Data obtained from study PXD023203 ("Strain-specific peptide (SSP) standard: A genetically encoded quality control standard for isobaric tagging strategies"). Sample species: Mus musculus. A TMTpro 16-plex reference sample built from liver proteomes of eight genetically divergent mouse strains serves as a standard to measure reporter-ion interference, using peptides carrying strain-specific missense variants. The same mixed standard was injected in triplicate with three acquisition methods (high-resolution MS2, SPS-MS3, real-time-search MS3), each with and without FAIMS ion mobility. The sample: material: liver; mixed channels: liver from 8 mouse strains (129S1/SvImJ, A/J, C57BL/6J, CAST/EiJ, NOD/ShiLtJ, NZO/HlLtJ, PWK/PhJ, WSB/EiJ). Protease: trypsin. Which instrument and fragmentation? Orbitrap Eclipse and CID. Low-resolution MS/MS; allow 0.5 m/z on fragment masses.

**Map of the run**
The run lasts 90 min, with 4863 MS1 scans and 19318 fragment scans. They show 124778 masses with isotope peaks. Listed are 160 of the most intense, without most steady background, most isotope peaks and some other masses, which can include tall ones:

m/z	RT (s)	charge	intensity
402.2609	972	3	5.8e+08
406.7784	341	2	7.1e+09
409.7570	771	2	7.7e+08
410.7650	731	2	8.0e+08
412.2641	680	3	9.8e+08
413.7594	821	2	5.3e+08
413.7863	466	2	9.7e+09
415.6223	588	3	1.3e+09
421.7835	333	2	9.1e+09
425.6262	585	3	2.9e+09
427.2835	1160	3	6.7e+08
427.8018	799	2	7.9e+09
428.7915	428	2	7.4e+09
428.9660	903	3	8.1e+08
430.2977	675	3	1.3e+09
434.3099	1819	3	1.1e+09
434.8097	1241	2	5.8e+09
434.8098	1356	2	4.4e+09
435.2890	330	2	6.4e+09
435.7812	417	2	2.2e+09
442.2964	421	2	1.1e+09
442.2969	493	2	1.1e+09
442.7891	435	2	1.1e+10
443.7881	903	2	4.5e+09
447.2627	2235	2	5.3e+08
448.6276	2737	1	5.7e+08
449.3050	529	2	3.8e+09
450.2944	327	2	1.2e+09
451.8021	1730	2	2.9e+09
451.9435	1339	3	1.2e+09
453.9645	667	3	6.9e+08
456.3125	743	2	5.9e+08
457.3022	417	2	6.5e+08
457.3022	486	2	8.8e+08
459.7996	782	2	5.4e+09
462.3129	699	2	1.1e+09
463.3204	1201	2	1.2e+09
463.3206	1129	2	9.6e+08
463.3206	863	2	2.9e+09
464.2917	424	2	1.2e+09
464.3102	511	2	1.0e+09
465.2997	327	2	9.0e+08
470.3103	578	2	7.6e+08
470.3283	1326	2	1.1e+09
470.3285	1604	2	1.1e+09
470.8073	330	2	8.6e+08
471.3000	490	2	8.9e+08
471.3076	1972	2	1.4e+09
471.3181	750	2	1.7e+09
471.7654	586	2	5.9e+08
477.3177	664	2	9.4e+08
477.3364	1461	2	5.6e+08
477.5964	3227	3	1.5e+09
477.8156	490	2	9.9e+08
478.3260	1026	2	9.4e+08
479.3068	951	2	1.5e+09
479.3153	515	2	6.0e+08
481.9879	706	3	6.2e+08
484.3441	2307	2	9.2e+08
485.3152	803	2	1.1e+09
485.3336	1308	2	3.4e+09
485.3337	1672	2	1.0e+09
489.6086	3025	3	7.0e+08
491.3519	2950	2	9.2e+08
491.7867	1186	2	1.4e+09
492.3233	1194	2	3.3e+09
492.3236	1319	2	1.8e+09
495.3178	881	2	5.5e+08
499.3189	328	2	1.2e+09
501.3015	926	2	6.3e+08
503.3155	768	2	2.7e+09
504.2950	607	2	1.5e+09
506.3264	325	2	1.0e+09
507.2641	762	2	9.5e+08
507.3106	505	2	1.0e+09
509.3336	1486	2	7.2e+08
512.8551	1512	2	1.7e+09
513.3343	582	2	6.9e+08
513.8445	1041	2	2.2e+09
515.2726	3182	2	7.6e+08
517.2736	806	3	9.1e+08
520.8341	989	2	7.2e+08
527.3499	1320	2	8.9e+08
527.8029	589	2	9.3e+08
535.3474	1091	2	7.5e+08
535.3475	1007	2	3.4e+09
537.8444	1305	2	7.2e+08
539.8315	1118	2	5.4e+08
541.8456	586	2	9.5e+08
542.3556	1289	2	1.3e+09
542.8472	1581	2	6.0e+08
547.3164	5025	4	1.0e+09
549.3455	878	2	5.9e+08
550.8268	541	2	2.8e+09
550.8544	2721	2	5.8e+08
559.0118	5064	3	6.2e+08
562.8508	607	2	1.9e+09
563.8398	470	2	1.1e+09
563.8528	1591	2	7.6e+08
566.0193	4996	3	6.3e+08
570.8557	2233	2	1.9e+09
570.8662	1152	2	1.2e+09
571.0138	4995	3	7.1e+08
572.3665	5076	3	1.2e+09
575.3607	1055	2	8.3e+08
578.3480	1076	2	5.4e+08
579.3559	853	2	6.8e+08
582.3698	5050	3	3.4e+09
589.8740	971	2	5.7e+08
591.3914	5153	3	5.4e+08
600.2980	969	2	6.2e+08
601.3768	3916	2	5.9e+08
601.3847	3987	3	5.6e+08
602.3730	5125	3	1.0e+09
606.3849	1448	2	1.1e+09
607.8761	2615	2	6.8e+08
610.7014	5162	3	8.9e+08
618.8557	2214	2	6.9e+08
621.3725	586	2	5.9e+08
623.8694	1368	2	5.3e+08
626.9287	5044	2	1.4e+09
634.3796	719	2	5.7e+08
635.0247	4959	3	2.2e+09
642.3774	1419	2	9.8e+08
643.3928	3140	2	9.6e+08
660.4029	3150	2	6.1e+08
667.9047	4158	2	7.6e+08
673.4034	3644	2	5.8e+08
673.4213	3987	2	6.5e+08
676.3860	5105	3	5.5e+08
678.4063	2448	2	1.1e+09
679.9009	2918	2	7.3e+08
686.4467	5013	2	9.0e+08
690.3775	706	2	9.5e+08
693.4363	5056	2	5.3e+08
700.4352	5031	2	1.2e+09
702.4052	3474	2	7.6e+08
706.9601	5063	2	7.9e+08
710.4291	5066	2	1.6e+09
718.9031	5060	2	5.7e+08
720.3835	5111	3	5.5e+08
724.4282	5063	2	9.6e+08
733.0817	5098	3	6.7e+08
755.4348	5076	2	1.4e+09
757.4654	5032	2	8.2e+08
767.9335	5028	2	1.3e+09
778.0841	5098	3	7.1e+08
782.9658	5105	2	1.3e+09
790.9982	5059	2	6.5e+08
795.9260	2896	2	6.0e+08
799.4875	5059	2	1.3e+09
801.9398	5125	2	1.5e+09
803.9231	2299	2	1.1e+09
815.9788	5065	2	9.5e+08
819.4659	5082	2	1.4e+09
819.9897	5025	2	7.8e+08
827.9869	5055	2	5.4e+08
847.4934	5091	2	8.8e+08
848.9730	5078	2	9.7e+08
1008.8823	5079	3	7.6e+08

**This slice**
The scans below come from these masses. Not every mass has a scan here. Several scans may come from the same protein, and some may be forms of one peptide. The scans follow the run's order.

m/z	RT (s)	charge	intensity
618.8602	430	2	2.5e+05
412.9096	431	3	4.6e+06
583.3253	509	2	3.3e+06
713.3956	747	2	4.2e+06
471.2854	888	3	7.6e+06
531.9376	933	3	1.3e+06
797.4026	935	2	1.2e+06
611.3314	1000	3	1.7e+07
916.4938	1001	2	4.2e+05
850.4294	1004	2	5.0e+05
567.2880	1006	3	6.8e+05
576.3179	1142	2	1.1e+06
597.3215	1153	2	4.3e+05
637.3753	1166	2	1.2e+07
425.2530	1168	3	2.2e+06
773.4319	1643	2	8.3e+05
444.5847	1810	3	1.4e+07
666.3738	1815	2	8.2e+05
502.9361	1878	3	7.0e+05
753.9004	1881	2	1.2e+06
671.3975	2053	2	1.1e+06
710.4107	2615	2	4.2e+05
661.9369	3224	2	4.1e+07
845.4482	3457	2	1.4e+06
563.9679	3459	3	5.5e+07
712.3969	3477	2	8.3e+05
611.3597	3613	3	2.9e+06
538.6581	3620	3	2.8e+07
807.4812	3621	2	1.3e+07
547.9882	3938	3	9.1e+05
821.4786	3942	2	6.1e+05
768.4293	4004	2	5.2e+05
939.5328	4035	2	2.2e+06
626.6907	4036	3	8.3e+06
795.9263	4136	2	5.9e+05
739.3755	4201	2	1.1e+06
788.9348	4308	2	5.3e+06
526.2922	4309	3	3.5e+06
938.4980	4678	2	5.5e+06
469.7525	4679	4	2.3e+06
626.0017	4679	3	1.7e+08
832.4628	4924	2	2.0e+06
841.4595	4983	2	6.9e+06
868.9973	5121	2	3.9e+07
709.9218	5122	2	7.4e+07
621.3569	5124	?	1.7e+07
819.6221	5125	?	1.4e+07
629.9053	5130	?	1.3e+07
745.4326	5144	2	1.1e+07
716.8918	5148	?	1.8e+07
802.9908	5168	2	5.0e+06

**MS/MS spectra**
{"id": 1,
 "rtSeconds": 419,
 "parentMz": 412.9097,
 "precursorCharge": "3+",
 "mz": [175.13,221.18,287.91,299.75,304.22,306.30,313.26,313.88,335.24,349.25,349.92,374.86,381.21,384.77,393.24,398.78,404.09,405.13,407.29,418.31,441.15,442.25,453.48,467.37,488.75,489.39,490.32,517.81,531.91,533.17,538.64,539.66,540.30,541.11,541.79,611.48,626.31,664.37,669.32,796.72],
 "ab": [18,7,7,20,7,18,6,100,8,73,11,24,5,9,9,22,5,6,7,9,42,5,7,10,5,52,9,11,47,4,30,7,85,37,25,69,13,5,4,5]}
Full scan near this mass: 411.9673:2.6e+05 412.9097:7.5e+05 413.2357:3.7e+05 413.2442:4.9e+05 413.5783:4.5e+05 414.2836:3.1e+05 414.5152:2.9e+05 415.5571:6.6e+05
Leading candidate: [TMTpro]-LAHAVHER
Estimated probability: 99%
Identified fragments:
175.13 y1
221.18 y3^2
304.22 y2
306.30 y5^2
313.88 b3^2
349.25 b4^2
374.86 y6^2
398.78 b5^2
418.31 b1
441.15 y3
442.25 y3 13C
467.37 b6^2
489.39 b2
490.32 b2 13C
531.91 b7^2
540.30 y4
541.11 y4 13C
611.48 y5
626.31 b3

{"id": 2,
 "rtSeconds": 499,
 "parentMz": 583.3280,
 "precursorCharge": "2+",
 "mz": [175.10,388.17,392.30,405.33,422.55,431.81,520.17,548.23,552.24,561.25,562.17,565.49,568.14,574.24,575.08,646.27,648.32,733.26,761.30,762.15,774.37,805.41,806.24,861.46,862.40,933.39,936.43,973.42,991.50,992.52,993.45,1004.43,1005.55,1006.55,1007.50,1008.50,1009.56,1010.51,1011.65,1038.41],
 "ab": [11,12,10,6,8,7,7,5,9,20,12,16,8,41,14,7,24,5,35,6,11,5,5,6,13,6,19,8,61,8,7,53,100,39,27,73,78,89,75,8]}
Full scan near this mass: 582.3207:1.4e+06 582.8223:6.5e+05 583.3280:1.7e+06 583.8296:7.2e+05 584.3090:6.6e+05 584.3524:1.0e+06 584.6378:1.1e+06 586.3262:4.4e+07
Leading candidate: [TMTpro]-SQGAITER
Estimated probability: 85%
Identified fragments:
175.10 y1
388.17 y3-17 or y7^2
392.30 b1
405.33 y3
520.17 b2
574.24 p-18^2
646.27 y6
648.32 b4
761.30 b5
762.15 b5 13C
774.37 y7
862.40 b6
973.42 b7-18
991.50 b7
992.52 b7 13C

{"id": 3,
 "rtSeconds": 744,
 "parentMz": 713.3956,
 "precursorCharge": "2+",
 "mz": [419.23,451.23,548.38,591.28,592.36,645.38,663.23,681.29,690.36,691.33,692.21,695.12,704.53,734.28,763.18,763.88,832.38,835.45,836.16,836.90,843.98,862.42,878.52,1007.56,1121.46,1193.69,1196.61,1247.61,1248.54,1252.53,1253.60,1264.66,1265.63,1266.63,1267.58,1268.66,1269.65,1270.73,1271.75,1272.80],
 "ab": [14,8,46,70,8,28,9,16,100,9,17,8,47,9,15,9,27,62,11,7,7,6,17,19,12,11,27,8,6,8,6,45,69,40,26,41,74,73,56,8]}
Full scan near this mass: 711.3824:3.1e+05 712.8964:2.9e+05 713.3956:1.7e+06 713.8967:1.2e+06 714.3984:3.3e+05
Leading candidate: [TMTpro]-NGDTAS[Formyl]PK[TMTpro]
Estimated probability: 90%
Identified fragments:
419.23 b1
451.23 y1
548.38 y2
591.28 b3
592.36 b3 13C
645.38 y3-18
663.23 y3
692.21 b4
704.53 p-18^2
734.28 y4
835.45 y5
878.52 b6
1007.56 y7

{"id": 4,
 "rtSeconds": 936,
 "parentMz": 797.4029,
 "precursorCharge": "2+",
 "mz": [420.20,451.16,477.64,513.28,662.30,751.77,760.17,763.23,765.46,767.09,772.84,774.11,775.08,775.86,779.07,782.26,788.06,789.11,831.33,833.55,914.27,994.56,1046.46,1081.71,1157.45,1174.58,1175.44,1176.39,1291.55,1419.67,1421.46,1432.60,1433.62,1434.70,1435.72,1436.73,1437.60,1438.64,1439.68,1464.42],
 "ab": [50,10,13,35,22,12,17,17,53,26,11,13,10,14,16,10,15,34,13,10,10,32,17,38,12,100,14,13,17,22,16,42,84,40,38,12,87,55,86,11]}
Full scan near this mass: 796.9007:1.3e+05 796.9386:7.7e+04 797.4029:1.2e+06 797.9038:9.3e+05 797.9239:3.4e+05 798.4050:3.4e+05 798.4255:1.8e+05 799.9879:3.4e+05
Leading candidate: [TMTpro]-DQNTAC[Carbamidomethyl]SPLQR
Estimated probability: 99%
Identified fragments:
420.20 b1
513.28 y4
662.30 b3
763.23 b4
831.33 y7
994.56 b6
1046.46 y9
1157.45 y10-17
1174.58 y10
1175.44 y10 13C
1291.55 b9
1419.67 b10

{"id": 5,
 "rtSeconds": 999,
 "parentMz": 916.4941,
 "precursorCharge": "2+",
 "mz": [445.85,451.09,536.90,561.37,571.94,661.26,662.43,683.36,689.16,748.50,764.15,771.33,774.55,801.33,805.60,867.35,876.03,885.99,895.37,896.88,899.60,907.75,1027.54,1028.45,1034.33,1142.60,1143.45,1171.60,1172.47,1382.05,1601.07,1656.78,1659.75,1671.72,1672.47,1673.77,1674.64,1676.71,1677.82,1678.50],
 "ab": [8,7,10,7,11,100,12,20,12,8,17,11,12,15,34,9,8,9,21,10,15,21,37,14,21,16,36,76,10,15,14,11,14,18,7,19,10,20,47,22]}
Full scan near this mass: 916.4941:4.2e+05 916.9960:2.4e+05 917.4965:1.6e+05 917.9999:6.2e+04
Leading candidate: [TMTpro]-GAQEDDNHPLK[TMTpro]
Estimated probability: 99%
Identified fragments:
451.09 y1
561.37 b3
571.94 y7^2
661.26 y3
805.60 b5
907.75 p-18^2
1027.54 y6
1028.45 y6 13C
1034.33 b7
1142.60 y7
1171.60 b8
1172.47 b8 13C

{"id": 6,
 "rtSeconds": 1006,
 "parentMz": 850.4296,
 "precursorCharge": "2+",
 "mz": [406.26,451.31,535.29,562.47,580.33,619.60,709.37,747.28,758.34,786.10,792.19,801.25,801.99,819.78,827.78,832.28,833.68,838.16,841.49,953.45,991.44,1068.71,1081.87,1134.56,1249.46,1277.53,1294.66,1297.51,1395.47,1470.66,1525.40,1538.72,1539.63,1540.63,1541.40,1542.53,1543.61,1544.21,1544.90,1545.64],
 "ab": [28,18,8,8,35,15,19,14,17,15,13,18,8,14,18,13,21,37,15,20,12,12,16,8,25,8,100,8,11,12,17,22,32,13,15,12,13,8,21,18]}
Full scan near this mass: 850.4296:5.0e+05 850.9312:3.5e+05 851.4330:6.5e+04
Leading candidate: [TMTpro]-TPEDDEEEK[TMTpro]
Estimated probability: 99%
Identified fragments:
406.26 b1
451.31 y1
562.47 y2-18
580.33 y2
709.37 y3
747.28 b4
841.49 p-18^2
953.45 y5
991.44 b6
1249.46 b8
1277.53 y8-17
1294.66 y8

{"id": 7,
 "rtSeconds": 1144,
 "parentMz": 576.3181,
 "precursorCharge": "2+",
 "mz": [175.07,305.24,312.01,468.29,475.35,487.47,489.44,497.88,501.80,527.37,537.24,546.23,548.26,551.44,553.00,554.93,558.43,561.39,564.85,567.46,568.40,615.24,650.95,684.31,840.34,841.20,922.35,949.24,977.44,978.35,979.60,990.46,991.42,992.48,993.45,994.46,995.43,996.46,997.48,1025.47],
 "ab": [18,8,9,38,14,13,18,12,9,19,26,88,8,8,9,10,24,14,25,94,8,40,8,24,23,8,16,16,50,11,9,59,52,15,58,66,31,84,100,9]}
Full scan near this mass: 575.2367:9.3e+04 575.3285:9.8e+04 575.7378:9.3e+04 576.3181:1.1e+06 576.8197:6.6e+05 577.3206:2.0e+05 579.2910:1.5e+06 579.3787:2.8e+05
Leading candidate: [TMTpro]-YFPGAHR
Estimated probability: 80%
Identified fragments:
175.07 y1
312.01 y2
468.29 b1
489.44 b6^2
537.24 y5
567.46 p-18^2
615.24 b2
684.31 y6
840.34 b5
841.20 b5 13C
977.44 b6
978.35 b6 13C

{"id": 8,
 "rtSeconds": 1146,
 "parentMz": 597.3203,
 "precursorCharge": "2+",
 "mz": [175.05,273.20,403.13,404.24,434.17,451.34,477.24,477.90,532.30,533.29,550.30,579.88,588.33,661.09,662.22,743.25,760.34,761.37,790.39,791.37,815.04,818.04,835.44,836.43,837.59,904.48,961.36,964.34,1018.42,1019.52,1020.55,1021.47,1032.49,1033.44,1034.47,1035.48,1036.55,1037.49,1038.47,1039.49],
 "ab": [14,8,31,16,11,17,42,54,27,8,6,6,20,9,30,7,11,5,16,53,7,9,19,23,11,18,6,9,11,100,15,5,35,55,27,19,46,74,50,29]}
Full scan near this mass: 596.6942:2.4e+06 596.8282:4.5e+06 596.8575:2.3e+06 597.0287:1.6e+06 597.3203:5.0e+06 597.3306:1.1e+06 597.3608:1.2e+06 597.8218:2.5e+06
Leading candidate: [TMTpro]-EVEEIDR
Estimated probability: 99%
Identified fragments:
175.05 y1
273.20 y2-17
403.13 y3
434.17 b1
532.30 y4
533.29 b2
588.33 p-18^2
662.22 b3
743.25 y6-17
760.34 y6
761.37 y6 13C
791.37 b4
904.48 b5
1019.52 b6
1020.55 b6 13C

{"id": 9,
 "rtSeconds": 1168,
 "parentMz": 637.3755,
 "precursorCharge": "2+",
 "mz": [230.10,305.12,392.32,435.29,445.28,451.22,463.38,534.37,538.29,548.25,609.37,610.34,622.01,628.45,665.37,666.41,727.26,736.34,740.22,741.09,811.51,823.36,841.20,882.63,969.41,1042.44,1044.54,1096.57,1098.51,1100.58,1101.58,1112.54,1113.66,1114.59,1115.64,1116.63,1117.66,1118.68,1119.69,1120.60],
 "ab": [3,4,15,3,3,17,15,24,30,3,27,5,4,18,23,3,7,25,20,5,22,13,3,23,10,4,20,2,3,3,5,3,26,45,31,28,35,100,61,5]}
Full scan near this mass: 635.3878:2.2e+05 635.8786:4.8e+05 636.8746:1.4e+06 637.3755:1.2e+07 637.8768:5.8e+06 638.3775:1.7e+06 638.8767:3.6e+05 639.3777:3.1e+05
Leading candidate: [TMTpro]-SAAMASK[TMTpro]
Estimated probability: 99%
Identified fragments:
392.32 b1
435.29 a2
445.28 b2-18
451.22 y1
463.38 b2
534.37 b3
538.29 y2
609.37 y3
610.34 y3 13C
628.45 p-18^2
665.37 b4
666.41 b4 13C
736.34 b5
740.22 y4
741.09 y4 13C
811.51 y5
823.36 b6
882.63 y6

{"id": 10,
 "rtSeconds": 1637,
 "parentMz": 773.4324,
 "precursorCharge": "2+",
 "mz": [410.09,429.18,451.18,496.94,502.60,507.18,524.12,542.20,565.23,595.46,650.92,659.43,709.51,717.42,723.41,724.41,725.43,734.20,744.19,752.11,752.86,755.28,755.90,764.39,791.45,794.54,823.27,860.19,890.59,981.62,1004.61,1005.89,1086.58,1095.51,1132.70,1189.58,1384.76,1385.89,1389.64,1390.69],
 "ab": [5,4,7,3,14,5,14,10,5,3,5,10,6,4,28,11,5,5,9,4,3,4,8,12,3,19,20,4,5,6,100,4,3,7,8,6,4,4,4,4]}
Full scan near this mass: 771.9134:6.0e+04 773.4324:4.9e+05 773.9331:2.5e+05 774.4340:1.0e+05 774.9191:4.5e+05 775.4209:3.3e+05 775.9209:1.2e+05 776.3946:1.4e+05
Leading candidate: LDQGGAPLAGTNK[TMTpro]
Estimated probability: 99%
Identified fragments:
451.18 y1
502.60 y7^2
524.12 b6-18
542.20 b6
565.23 y2
595.46 y10^2
659.43 y11^2
723.41 y4
724.41 y4 13C
764.39 p-18^2
794.54 y5
823.27 b9
890.59 y6-17
981.62 b11
1004.61 y7
1095.51 b12
1132.70 y9
1189.58 y10

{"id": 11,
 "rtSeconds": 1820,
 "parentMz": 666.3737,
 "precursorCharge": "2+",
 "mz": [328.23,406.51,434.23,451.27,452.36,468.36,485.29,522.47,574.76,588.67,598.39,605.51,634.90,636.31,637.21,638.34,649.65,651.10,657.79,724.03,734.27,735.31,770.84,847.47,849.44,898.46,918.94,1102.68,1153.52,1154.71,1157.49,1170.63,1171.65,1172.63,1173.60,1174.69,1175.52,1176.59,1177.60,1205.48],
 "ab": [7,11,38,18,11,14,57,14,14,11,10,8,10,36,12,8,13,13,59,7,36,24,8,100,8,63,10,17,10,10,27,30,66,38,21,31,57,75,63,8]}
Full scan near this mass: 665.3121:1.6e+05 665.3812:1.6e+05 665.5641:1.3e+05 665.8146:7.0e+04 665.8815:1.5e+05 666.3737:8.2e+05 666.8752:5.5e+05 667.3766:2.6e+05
Leading candidate: [TMTpro]-EYHLPVNR
Estimated probability: 99%
Identified fragments:
434.23 b1
485.29 y4
522.47 b6^2
598.39 y5
734.27 b3
847.47 b4
898.46 y7
1157.49 b7

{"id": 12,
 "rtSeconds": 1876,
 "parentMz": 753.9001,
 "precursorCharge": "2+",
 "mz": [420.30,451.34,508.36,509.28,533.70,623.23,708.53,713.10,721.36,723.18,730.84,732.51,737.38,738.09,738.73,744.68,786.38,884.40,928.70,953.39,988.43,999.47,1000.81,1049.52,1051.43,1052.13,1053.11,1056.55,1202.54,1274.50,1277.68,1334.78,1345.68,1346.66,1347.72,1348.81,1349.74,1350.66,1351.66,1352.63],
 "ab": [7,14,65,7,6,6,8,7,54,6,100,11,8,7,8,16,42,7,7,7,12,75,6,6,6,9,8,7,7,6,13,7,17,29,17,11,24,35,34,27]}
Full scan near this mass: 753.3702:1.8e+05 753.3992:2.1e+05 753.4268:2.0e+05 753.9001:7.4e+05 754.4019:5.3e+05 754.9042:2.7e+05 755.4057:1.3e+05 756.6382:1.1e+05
Leading candidate: [TMTpro]-S[Formyl]VSDYDGK[TMTpro]
Estimated probability: 90%
Identified fragments:
420.30 b1
451.34 y1
508.36 y2
509.28 y2 13C
623.23 y3
721.36 b4
744.68 p-18^2
786.38 y4
988.43 y6
999.47 b6
1056.55 b7

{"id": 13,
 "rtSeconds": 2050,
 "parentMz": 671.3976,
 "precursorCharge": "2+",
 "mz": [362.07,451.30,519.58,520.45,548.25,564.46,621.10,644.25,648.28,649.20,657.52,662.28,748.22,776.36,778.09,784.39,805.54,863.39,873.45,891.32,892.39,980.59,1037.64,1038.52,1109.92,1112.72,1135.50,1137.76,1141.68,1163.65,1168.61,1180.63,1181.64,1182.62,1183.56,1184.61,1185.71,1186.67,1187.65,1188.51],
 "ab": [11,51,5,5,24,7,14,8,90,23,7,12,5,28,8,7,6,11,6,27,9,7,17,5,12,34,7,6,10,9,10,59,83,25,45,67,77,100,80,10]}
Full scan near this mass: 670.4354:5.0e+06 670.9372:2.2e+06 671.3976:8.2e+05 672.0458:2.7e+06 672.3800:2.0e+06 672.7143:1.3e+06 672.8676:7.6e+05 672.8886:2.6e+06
Leading candidate: [TMTpro]-GGETT[Formyl]LK[TMTpro]
Estimated probability: 80%
Other possibilities: [TMTpro]-GGET[Formyl]TLK[TMTpro] - 5%
Too few site-determining ions to place the modification firmly.
Identified fragments, taking the likeliest candidate:
362.07 b1
451.30 y1
548.25 b3
564.46 y2
662.28 p-18^2
776.36 y4-18
863.39 a6
873.45 b6-18
891.32 b6
892.39 b6 13C
980.59 y6

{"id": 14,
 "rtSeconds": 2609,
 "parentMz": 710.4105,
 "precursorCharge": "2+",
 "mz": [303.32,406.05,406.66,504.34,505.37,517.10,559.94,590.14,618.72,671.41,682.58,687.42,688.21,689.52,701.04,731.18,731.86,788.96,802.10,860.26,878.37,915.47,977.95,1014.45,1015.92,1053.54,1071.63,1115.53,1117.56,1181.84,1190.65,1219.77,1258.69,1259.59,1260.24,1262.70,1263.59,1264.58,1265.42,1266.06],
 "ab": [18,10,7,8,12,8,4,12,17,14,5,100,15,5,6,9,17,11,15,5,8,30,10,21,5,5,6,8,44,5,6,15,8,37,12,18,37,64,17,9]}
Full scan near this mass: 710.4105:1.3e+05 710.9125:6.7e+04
Leading candidate: [TMTpro]-TVIIT[Formyl]QEQR
Estimated probability: 90%
Identified fragments:
303.32 y2
406.05 b1
505.37 b2
671.41 y5-18
689.52 y5
860.26 b5
915.47 y7
1014.45 y8
1117.56 b7

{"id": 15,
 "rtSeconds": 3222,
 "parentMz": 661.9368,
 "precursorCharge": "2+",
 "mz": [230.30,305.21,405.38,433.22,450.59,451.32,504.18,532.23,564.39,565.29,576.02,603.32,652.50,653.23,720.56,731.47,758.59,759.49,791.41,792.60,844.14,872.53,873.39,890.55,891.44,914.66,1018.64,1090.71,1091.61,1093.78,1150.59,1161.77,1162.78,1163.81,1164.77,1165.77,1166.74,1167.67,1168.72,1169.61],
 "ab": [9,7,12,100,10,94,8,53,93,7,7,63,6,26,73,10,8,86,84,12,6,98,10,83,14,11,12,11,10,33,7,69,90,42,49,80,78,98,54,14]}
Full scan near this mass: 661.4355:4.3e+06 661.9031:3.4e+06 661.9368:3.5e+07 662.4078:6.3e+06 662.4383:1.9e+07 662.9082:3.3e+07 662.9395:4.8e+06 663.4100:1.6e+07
Leading candidate: [TMTpro]-QVAGVIK[TMTpro]
Estimated probability: 95%
Identified fragments:
405.38 a1
433.22 b1
451.32 y1
504.18 a2
532.23 b2
564.39 y2
565.29 y2 13C
603.32 b3
653.23 p-18^2
720.56 y4
731.47 a5
759.49 b5
791.41 y5
792.60 y5 13C
872.53 b6
873.39 b6 13C
890.55 y6
891.44 y6 13C

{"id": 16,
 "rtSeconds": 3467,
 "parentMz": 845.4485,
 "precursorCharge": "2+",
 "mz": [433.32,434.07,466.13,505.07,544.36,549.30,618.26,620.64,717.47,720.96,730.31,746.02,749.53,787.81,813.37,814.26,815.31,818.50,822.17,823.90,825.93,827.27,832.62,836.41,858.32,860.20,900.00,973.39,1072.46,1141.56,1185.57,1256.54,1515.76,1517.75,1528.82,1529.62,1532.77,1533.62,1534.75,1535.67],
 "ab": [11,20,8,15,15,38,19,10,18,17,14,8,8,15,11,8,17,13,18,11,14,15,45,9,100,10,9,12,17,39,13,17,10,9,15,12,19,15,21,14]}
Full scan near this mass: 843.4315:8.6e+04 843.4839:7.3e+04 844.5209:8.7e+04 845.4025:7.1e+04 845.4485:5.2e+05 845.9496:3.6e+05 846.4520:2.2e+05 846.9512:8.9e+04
Leading candidate: [TMTpro]-EALVDHGDVFAGR
Estimated probability: 99%
Identified fragments:
434.07 b1
505.07 b2
549.30 y5
618.26 b3
717.47 b4
832.62 b5
836.41 p-18^2
858.32 y8
973.39 y9
1072.46 y10
1141.56 b8
1185.57 y11
1256.54 y12
1515.76 b12

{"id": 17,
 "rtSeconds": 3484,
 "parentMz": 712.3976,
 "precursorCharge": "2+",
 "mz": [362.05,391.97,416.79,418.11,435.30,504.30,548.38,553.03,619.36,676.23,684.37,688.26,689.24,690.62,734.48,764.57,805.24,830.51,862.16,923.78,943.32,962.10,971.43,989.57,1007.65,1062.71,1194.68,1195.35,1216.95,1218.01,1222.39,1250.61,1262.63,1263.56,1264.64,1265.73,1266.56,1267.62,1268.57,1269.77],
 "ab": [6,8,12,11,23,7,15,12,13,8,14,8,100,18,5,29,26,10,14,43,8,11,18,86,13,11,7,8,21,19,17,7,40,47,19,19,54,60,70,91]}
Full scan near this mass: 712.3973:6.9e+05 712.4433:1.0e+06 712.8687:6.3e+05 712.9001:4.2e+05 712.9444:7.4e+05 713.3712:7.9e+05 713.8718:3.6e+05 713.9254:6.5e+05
Leading candidate: [TMTpro]-GLSQS[Formyl]ALPYR
Estimated probability: 90%
Identified fragments:
362.05 b1
418.11 y3-17
435.30 y3
548.38 y4
619.36 y5
690.62 b4
734.48 y6
805.24 b5
971.43 b7-18
989.57 b7
1062.71 y9

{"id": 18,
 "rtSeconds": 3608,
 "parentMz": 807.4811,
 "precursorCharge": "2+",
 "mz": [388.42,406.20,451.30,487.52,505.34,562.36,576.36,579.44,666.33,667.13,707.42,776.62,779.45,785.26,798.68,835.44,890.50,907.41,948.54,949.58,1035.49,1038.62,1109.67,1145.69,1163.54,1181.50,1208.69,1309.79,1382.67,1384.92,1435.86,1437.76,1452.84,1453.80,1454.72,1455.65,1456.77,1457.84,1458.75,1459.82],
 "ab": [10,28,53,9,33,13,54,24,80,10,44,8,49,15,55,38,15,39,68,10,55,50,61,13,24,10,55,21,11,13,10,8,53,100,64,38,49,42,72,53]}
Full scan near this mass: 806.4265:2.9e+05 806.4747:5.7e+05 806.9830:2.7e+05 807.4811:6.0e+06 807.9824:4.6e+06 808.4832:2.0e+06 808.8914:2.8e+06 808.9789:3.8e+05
Leading candidate: [TMTpro]-TVAMQISQK[TMTpro]
Estimated probability: 99%
Identified fragments:
406.20 b1
451.30 y1
505.34 b2
562.36 y2-17
576.36 b3
579.44 y2
666.33 y3
707.42 b4
779.45 y4
798.68 p-18^2
835.44 b5
890.50 y5-17
907.41 y5
948.54 b6
949.58 b6 13C
1035.49 b7
1038.62 y6
1109.67 y7
1145.69 b8-18
1163.54 b8
1208.69 y8

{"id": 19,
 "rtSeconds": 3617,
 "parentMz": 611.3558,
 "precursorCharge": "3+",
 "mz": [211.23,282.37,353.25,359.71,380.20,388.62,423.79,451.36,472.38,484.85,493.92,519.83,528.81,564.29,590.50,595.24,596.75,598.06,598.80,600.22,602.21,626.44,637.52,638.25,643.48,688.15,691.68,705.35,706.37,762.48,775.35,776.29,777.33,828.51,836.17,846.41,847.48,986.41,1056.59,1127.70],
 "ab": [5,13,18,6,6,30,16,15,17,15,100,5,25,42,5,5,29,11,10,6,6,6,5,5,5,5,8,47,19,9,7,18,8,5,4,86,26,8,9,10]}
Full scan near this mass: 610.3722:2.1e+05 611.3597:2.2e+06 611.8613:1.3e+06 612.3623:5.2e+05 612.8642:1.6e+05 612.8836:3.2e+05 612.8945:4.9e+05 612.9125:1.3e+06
Leading candidate: [TMTpro]-LDQGGAPLAGT[Dehydrated]NK[TMTpro]
Estimated probability: 35%
Identified fragments:
353.25 y4^2
388.62 y5^2 or b5^2
423.79 b6^2
451.36 y1
472.38 b7^2
484.85 y7-18^2
493.92 y7^2
519.83 b8-18^2
528.81 b8^2
564.29 b9^2
705.35 y4
706.37 y4 13C
775.35 b5
776.29 y5
777.33 y5 13C
828.51 b6-18
846.41 b6
847.48 b6 13C
986.41 y7
1056.59 b8
1127.70 b9

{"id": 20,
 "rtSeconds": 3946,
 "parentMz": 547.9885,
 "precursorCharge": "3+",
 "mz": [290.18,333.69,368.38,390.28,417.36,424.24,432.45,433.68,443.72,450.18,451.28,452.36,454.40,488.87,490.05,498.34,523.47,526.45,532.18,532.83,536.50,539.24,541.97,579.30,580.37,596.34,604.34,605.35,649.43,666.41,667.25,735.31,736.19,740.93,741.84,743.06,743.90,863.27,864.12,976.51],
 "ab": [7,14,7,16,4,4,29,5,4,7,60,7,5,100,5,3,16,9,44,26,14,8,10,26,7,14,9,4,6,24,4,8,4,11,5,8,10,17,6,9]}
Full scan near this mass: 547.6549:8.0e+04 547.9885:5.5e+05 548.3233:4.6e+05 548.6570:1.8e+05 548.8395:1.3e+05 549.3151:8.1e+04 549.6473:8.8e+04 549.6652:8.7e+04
Relative to scan 18, the neutral mass is about 28.00 Da heavier. Shared peaks include scan 18's y1, y2 and y3. Moved by the same mass: scan 18's b3 to 604.34, b4 to 735.31, b5 to 863.27, b6 to 976.51.
Leading candidate: [TMTpro]-T[Formyl]VAMQISQK[TMTpro]
Estimated probability: 90%
Identified fragments:
290.18 y2^2
333.69 y3^2
368.38 b4^2
390.28 y4^2
432.45 b5^2
451.28 y1
452.36 y1 13C
454.40 y5^2
488.87 b6^2
523.47 b7-18^2
532.18 b7^2
541.97 p-18^3
579.30 y2
580.37 y2 13C
604.34 b3
605.35 b3 13C
666.41 y3
667.25 y3 13C
735.31 b4
736.19 b4 13C
863.27 b5
864.12 b5 13C
976.51 b6

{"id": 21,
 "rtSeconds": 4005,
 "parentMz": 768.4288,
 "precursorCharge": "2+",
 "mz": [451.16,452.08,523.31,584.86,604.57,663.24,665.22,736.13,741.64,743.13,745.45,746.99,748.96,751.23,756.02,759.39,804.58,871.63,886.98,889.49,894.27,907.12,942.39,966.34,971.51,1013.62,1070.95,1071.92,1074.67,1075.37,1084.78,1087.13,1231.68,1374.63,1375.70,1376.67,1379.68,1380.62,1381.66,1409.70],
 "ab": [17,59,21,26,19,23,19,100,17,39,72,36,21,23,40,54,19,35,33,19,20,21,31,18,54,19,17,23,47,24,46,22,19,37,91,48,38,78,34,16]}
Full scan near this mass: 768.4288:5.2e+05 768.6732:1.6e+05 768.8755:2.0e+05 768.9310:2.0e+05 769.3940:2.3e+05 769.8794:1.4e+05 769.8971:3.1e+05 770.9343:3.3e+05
Leading candidate: [TMTpro]-FAAATGAT[Formyl]PIAGR
Estimated probability: 30%
Identified fragments:
452.08 b1
523.31 b2
665.22 b4
759.39 p-18^2
871.63 y9
894.27 b7
942.39 y10
1013.62 y11
1084.78 y12

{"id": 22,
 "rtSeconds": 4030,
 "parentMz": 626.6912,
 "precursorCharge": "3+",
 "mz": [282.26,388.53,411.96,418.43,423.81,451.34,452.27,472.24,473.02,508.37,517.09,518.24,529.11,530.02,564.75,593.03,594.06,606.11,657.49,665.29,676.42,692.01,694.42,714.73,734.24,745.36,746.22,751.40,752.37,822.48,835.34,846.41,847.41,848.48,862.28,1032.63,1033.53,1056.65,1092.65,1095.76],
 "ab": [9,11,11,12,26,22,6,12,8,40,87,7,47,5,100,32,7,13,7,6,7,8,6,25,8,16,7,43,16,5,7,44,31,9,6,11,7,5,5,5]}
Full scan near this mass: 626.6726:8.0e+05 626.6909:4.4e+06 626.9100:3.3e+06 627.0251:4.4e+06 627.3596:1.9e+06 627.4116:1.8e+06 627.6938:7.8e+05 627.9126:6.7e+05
Leading candidate: [TMTpro]-LDQGGAPLAGT[Formyl]NK[TMTpro]
Estimated probability: 90%
Identified fragments:
411.96 y5^2
418.43 b1
423.81 b6^2
451.34 y1
452.27 y1 13C
472.24 b7^2
517.09 y7^2
529.11 b8^2
564.75 b9^2
593.03 b10^2
657.49 b11^2
676.42 y3-18
694.42 y3
714.73 b12^2
751.40 y4
752.37 y4 13C
822.48 y5
846.41 b6
1032.63 y7
1033.53 y7 13C
1056.65 b8

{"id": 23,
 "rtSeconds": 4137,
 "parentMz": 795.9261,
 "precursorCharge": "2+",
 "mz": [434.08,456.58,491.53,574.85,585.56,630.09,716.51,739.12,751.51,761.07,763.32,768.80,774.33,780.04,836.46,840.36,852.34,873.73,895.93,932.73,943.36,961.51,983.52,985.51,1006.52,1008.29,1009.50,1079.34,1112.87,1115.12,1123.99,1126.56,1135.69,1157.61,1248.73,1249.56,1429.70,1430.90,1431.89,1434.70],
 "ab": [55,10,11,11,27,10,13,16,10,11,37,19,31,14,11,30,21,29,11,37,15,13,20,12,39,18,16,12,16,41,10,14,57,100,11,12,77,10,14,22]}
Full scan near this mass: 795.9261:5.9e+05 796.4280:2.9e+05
Leading candidate: [TMTpro]-EPVFNDELPAR
Estimated probability: 95%
Identified fragments:
434.08 b1
585.56 y5
961.51 y8
1006.52 b6
1135.69 b7
1157.61 y10
1248.73 b8

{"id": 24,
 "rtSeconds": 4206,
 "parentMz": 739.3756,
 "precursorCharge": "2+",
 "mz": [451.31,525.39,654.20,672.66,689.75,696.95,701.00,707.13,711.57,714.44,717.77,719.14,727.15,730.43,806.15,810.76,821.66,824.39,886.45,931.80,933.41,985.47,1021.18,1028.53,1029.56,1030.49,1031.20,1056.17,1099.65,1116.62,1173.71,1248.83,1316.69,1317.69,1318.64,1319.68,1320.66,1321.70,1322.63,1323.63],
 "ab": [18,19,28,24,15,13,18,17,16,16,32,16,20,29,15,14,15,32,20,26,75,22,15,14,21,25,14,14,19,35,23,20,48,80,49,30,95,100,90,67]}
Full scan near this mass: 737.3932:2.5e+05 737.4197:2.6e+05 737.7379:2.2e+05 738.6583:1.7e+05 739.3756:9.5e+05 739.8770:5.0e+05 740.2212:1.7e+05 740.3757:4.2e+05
Leading candidate: [TMTpro]-GYETMVNFGR
Estimated probability: 90%
Identified fragments:
525.39 b2
654.20 b3
730.43 p-18^2
824.39 y7
886.45 b5
985.47 b6
1099.65 b7
1116.62 y9

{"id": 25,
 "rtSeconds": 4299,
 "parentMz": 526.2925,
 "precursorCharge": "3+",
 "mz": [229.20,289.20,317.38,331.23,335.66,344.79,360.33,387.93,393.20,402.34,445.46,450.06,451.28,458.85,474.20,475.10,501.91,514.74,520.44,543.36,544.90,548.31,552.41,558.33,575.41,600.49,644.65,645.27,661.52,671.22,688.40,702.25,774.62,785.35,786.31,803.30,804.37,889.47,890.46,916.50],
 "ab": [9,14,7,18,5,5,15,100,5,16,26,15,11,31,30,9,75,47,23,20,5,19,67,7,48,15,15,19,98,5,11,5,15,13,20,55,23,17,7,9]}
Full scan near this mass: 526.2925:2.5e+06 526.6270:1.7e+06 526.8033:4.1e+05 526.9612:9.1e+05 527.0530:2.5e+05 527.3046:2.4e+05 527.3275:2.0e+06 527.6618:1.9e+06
Leading candidate: [TMTpro]-ENIIDLTNANR
Estimated probability: 99%
Identified fragments:
289.20 y2
335.66 y6-18^2
344.79 y6^2
360.33 y3
387.93 b4^2
393.20 y7-18^2
402.34 y7^2
445.46 b5^2
458.85 y8^2
474.20 y4
475.10 y4 13C
501.91 b6^2
543.36 b7-18^2
548.31 b2
552.41 b7^2
558.33 y5-17
575.41 y5
600.49 b8-18^2
645.27 b9^2
661.52 b3
688.40 y6
702.25 b10^2
774.62 b4
803.30 y7
804.37 y7 13C
889.47 b5
890.46 b5 13C
916.50 y8

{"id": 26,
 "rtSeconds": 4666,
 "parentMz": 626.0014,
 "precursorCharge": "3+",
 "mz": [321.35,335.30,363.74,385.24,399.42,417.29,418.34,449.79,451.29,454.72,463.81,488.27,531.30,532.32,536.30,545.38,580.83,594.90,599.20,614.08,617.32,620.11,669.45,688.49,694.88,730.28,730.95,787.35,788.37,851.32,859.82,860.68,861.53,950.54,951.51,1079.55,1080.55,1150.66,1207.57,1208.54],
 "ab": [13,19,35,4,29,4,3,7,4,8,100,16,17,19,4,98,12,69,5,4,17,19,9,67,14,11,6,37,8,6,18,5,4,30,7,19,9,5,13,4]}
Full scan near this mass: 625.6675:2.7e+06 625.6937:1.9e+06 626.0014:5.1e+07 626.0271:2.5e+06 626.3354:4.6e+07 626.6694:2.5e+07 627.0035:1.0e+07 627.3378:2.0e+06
Leading candidate: [TMTpro]-IGGHGAEYVAEALER
Estimated probability: 99%
Identified fragments:
335.30 b4^2
363.74 b5^2
385.24 y7-18^2
399.42 b6^2
417.29 y3
418.34 b1
454.72 b7-18^2
463.81 b7^2
488.27 y4
531.30 y9-18^2
532.32 b3
536.30 b8-18^2
545.38 b8^2
594.90 b9^2
617.32 y5
620.11 p-18^3
669.45 b4
688.49 y6
694.88 b11^2
730.28 b12^2 or y14^2
787.35 y7
788.37 y7 13C
851.32 b14^2
950.54 y8
951.51 y8 13C
1079.55 y9
1080.55 y9 13C
1150.66 y10
1207.57 y11
1208.54 y11 13C

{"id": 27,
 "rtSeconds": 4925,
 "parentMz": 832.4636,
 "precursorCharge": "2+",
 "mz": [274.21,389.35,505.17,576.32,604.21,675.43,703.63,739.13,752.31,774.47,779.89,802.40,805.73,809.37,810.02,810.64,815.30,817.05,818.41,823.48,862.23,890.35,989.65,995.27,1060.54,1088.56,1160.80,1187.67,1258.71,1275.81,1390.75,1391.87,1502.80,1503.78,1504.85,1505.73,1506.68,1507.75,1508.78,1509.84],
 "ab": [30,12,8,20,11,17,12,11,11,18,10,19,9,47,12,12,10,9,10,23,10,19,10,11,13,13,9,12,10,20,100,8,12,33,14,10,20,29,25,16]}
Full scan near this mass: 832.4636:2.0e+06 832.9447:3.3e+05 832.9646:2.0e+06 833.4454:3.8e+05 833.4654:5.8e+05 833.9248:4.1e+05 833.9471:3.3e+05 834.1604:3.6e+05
Leading candidate: [TMTpro]-TAVVVGT[Formyl]VTDDVR
Estimated probability: 45%
Other possibilities: [TMTpro]-TAVVVGTVT[Formyl]DDVR - 40%
Too few site-determining ions to place the modification firmly.
Identified fragments, taking the likeliest candidate:
274.21 y2
389.35 y3
576.32 b3
675.43 b4
774.47 b5
815.30 y7-18
823.48 p-18^2
890.35 y8
1088.56 y10
1160.80 b9
1187.67 y11
1258.71 y12
1275.81 b10
1390.75 b11
1391.87 b11 13C

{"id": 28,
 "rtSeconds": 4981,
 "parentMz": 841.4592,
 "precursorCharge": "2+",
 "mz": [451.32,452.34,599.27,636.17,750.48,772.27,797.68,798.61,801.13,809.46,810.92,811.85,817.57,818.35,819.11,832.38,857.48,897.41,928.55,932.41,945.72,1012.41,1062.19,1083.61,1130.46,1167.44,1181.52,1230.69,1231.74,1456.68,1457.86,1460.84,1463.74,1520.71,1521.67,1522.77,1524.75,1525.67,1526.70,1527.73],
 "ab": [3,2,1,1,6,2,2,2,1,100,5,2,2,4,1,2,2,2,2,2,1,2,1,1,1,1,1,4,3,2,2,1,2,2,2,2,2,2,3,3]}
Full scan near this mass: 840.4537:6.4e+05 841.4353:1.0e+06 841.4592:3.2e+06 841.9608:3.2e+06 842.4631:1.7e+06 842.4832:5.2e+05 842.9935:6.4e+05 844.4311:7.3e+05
Leading candidate: [TMTpro]-M[Oxidation]FAS[Formyl]FPTTK[TMTpro]
Estimated probability: 40%
Identified fragments:
451.32 y1
750.48 y4
832.38 p-18^2
932.41 b5
1230.69 y8

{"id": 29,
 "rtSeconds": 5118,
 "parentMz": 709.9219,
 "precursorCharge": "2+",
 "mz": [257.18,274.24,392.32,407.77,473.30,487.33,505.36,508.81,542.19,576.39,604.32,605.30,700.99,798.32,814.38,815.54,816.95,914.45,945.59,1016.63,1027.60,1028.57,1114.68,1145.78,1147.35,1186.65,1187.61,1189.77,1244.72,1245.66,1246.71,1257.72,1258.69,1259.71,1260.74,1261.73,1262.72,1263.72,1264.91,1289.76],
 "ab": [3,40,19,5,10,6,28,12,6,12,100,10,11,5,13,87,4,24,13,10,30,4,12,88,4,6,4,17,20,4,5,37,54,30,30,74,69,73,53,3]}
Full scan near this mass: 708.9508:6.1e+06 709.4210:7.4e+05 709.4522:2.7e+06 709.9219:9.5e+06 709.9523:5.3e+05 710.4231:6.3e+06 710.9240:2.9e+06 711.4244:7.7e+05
Leading candidate: [TMTpro]-SLVPLMAEVR
Estimated probability: 99%
Identified fragments:
257.18 y2-17
274.24 y2
392.32 b1
487.33 b2-18
505.36 b2
576.39 a3
604.32 b3
700.99 p-18^2
798.32 y7-17
814.38 b5
815.54 y7
914.45 y8
945.59 b6
1016.63 b7
1027.60 y9
1028.57 y9 13C
1145.78 b8
1244.72 b9
1245.66 b9 13C

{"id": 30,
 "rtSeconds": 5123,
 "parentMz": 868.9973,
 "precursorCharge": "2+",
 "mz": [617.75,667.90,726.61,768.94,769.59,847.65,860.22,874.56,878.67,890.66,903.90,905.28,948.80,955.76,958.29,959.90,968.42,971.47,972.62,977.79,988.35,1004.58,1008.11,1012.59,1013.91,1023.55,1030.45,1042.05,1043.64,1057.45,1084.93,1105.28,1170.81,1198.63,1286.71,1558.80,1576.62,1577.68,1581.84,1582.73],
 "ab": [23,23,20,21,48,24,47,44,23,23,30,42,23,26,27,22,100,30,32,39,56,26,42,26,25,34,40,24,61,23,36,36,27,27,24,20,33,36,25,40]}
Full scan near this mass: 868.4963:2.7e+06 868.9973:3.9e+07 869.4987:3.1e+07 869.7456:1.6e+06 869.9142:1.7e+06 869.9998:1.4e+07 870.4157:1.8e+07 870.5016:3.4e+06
Leading candidate: [TMTpro]-SFNISDIPVTAIR
Estimated probability: 90%
Identified fragments:
769.59 y7
860.22 p-18^2
968.42 b6
971.47 y9
1198.63 y11

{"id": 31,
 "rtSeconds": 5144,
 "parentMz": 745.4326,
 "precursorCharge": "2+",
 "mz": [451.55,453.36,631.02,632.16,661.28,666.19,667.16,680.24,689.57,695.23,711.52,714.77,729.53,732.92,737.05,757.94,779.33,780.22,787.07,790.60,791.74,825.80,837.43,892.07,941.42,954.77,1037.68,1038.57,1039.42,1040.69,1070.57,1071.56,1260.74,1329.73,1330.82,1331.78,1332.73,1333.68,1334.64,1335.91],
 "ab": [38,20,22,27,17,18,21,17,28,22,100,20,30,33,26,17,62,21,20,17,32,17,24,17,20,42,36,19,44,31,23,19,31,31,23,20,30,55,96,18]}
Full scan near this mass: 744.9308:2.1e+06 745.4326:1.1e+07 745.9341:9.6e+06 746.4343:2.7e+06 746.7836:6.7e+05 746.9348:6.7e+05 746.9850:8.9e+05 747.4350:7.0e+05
Leading candidate: [TMTpro]-DIMDFLK[TMTpro]
Estimated probability: 70%
Identified fragments:
451.55 y1
711.52 y3
779.33 b4
780.22 b4 13C
1039.42 b6
1070.57 y6
1071.56 y6 13C

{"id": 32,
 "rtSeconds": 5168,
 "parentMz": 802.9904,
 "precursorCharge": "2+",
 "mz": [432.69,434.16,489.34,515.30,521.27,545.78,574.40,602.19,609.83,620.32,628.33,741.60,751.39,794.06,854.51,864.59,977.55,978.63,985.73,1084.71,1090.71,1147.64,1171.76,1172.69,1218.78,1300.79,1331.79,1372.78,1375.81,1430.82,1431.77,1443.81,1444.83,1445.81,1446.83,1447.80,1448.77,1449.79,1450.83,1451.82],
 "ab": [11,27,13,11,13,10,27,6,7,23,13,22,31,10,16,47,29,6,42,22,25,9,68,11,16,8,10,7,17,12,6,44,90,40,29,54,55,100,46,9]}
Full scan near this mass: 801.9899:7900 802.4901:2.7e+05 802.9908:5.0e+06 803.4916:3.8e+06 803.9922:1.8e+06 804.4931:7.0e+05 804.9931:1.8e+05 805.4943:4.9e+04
Leading candidate: [TMTpro]-ESVMIIIGALVR
Estimated probability: 99%
Identified fragments:
434.16 b1
515.30 y5
521.27 b2
602.19 b3-18
620.32 b3
628.33 y6
741.60 y7
751.39 b4
794.06 p-18^2
854.51 y8
864.59 b5
977.55 b6
978.63 b6 13C
985.73 y9
1084.71 y10
1090.71 b7
1147.64 b8
1171.76 y11
1172.69 y11 13C
1218.78 b9
1331.79 b10
1430.82 b11
1431.77 b11 13C

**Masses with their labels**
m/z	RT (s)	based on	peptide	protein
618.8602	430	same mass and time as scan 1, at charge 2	[TMTpro]-LAHAVHER	Acot1
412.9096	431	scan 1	[TMTpro]-LAHAVHER	Acot1
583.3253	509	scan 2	[TMTpro]-SQGAITER	Reep3
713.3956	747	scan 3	[TMTpro]-NGDTAS[Formyl]PK[TMTpro]	P4hb
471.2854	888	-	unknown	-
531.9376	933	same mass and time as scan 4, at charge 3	[TMTpro]-DQNTAC[Carbamidomethyl]SPLQR	Dpyd
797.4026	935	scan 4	[TMTpro]-DQNTAC[Carbamidomethyl]SPLQR	Dpyd
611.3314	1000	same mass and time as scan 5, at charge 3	[TMTpro]-GAQEDDNHPLK[TMTpro]	Cyp2c54
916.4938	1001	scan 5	[TMTpro]-GAQEDDNHPLK[TMTpro]	Cyp2c54
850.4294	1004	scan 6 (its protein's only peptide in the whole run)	[TMTpro]-TPEDDEEEK[TMTpro]	Spg7 (rests on one peptide)
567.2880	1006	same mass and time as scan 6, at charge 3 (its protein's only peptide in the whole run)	[TMTpro]-TPEDDEEEK[TMTpro]	Spg7 (rests on one peptide)
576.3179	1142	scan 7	[TMTpro]-YFPGAHR (uncertain)	Cyp2b10 (or a close relative), if the peptide is right
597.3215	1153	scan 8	[TMTpro]-EVEEIDR	Pck1
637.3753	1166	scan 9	[TMTpro]-SAAMASK[TMTpro]	Ugt3a2
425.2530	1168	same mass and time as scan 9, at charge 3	[TMTpro]-SAAMASK[TMTpro]	Ugt3a2
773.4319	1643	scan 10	LDQGGAPLAGTNK[TMTpro]	Aldob
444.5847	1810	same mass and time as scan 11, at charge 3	[TMTpro]-EYHLPVNR	Galm
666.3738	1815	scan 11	[TMTpro]-EYHLPVNR	Galm
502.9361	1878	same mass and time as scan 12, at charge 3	[TMTpro]-S[Formyl]VSDYDGK[TMTpro]	P4hb
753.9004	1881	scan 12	[TMTpro]-S[Formyl]VSDYDGK[TMTpro]	P4hb
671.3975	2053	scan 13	[TMTpro]-GGETT[Formyl]LK[TMTpro] (site uncertain)	Ndrg2
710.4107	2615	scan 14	[TMTpro]-TVIIT[Formyl]QEQR	Pck1
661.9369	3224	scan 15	[TMTpro]-QVAGVIK[TMTpro]	Mttp
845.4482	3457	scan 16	[TMTpro]-EALVDHGDVFAGR	Cyp2c54
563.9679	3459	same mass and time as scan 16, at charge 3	[TMTpro]-EALVDHGDVFAGR	Cyp2c54
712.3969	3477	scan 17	[TMTpro]-GLSQS[Formyl]ALPYR	Rps13
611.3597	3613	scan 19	[TMTpro]-LDQGGAPLAGT[Dehydrated]NK[TMTpro] (only a guess)	Aldob, if the peptide is right
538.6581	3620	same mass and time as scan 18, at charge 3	[TMTpro]-TVAMQISQK[TMTpro]	Aldh1a7
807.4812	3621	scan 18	[TMTpro]-TVAMQISQK[TMTpro]	Aldh1a7
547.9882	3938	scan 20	[TMTpro]-T[Formyl]VAMQISQK[TMTpro]	Aldh1a7
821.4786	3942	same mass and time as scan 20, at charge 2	[TMTpro]-T[Formyl]VAMQISQK[TMTpro]	Aldh1a7
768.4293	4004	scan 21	[TMTpro]-FAAATGAT[Formyl]PIAGR (only a guess)	Rpsa, if the peptide is right
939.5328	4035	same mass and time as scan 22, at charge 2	[TMTpro]-LDQGGAPLAGT[Formyl]NK[TMTpro]	Aldob
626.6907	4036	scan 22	[TMTpro]-LDQGGAPLAGT[Formyl]NK[TMTpro]	Aldob
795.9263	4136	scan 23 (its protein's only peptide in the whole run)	[TMTpro]-EPVFNDELPAR	Fmo3 (rests on one peptide)
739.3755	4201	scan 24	[TMTpro]-GYETMVNFGR	Reep3
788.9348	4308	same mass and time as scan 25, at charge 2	[TMTpro]-ENIIDLTNANR	Mup20
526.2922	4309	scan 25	[TMTpro]-ENIIDLTNANR	Mup20
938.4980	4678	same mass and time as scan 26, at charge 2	[TMTpro]-IGGHGAEYVAEALER	a variant or close relative of Hba
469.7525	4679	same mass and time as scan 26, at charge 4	[TMTpro]-IGGHGAEYVAEALER	a variant or close relative of Hba
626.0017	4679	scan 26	[TMTpro]-IGGHGAEYVAEALER	a variant or close relative of Hba
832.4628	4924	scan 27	[TMTpro]-TAVVVGT[Formyl]VTDDVR (site uncertain)	Rpl18
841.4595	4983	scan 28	[TMTpro]-M[Oxidation]FAS[Formyl]FPTTK[TMTpro] (only a guess)	Hba (or a close relative), if the peptide is right
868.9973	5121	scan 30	[TMTpro]-SFNISDIPVTAIR	Dmgdh
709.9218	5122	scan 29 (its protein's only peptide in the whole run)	[TMTpro]-SLVPLMAEVR	Agmat (rests on one peptide)
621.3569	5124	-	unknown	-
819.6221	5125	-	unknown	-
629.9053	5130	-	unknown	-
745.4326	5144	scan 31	[TMTpro]-DIMDFLK[TMTpro] (uncertain)	Ugt3a2, if the peptide is right
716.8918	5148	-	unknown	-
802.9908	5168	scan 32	[TMTpro]-ESVMIIIGALVR	Mttp

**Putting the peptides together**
- Scans 2 and 24: 2 peptides of Receptor expression-enhancing protein 3 (Reep3, Q99KK1). These scans cover residues 114-123 and 140-147 of its 254 residues.
- Scans 3 and 12: 2 peptides of Protein disulfide-isomerase (P4hb, P09103). These scans cover residues 109-116 and 266-273 of its 509 residues.
- Scans 5 and 16: 2 peptides of Cytochrome P450 2C54 (Cyp2c54, Q6XVG2). These scans cover residues 85-97 and 271-281 of its 490 residues.
- Scans 8 and 14: 2 peptides of Phosphoenolpyruvate carboxykinase, cytosolic [GTP] (Pck1, Q9Z2V4). These scans cover residues 92-100 and 588-594 of its 622 residues.
- Scans 15 and 32: 2 peptides of Microsomal triglyceride transfer protein large subunit (Mttp, O08601). These scans cover residues 272-278 and 426-437 of its 894 residues.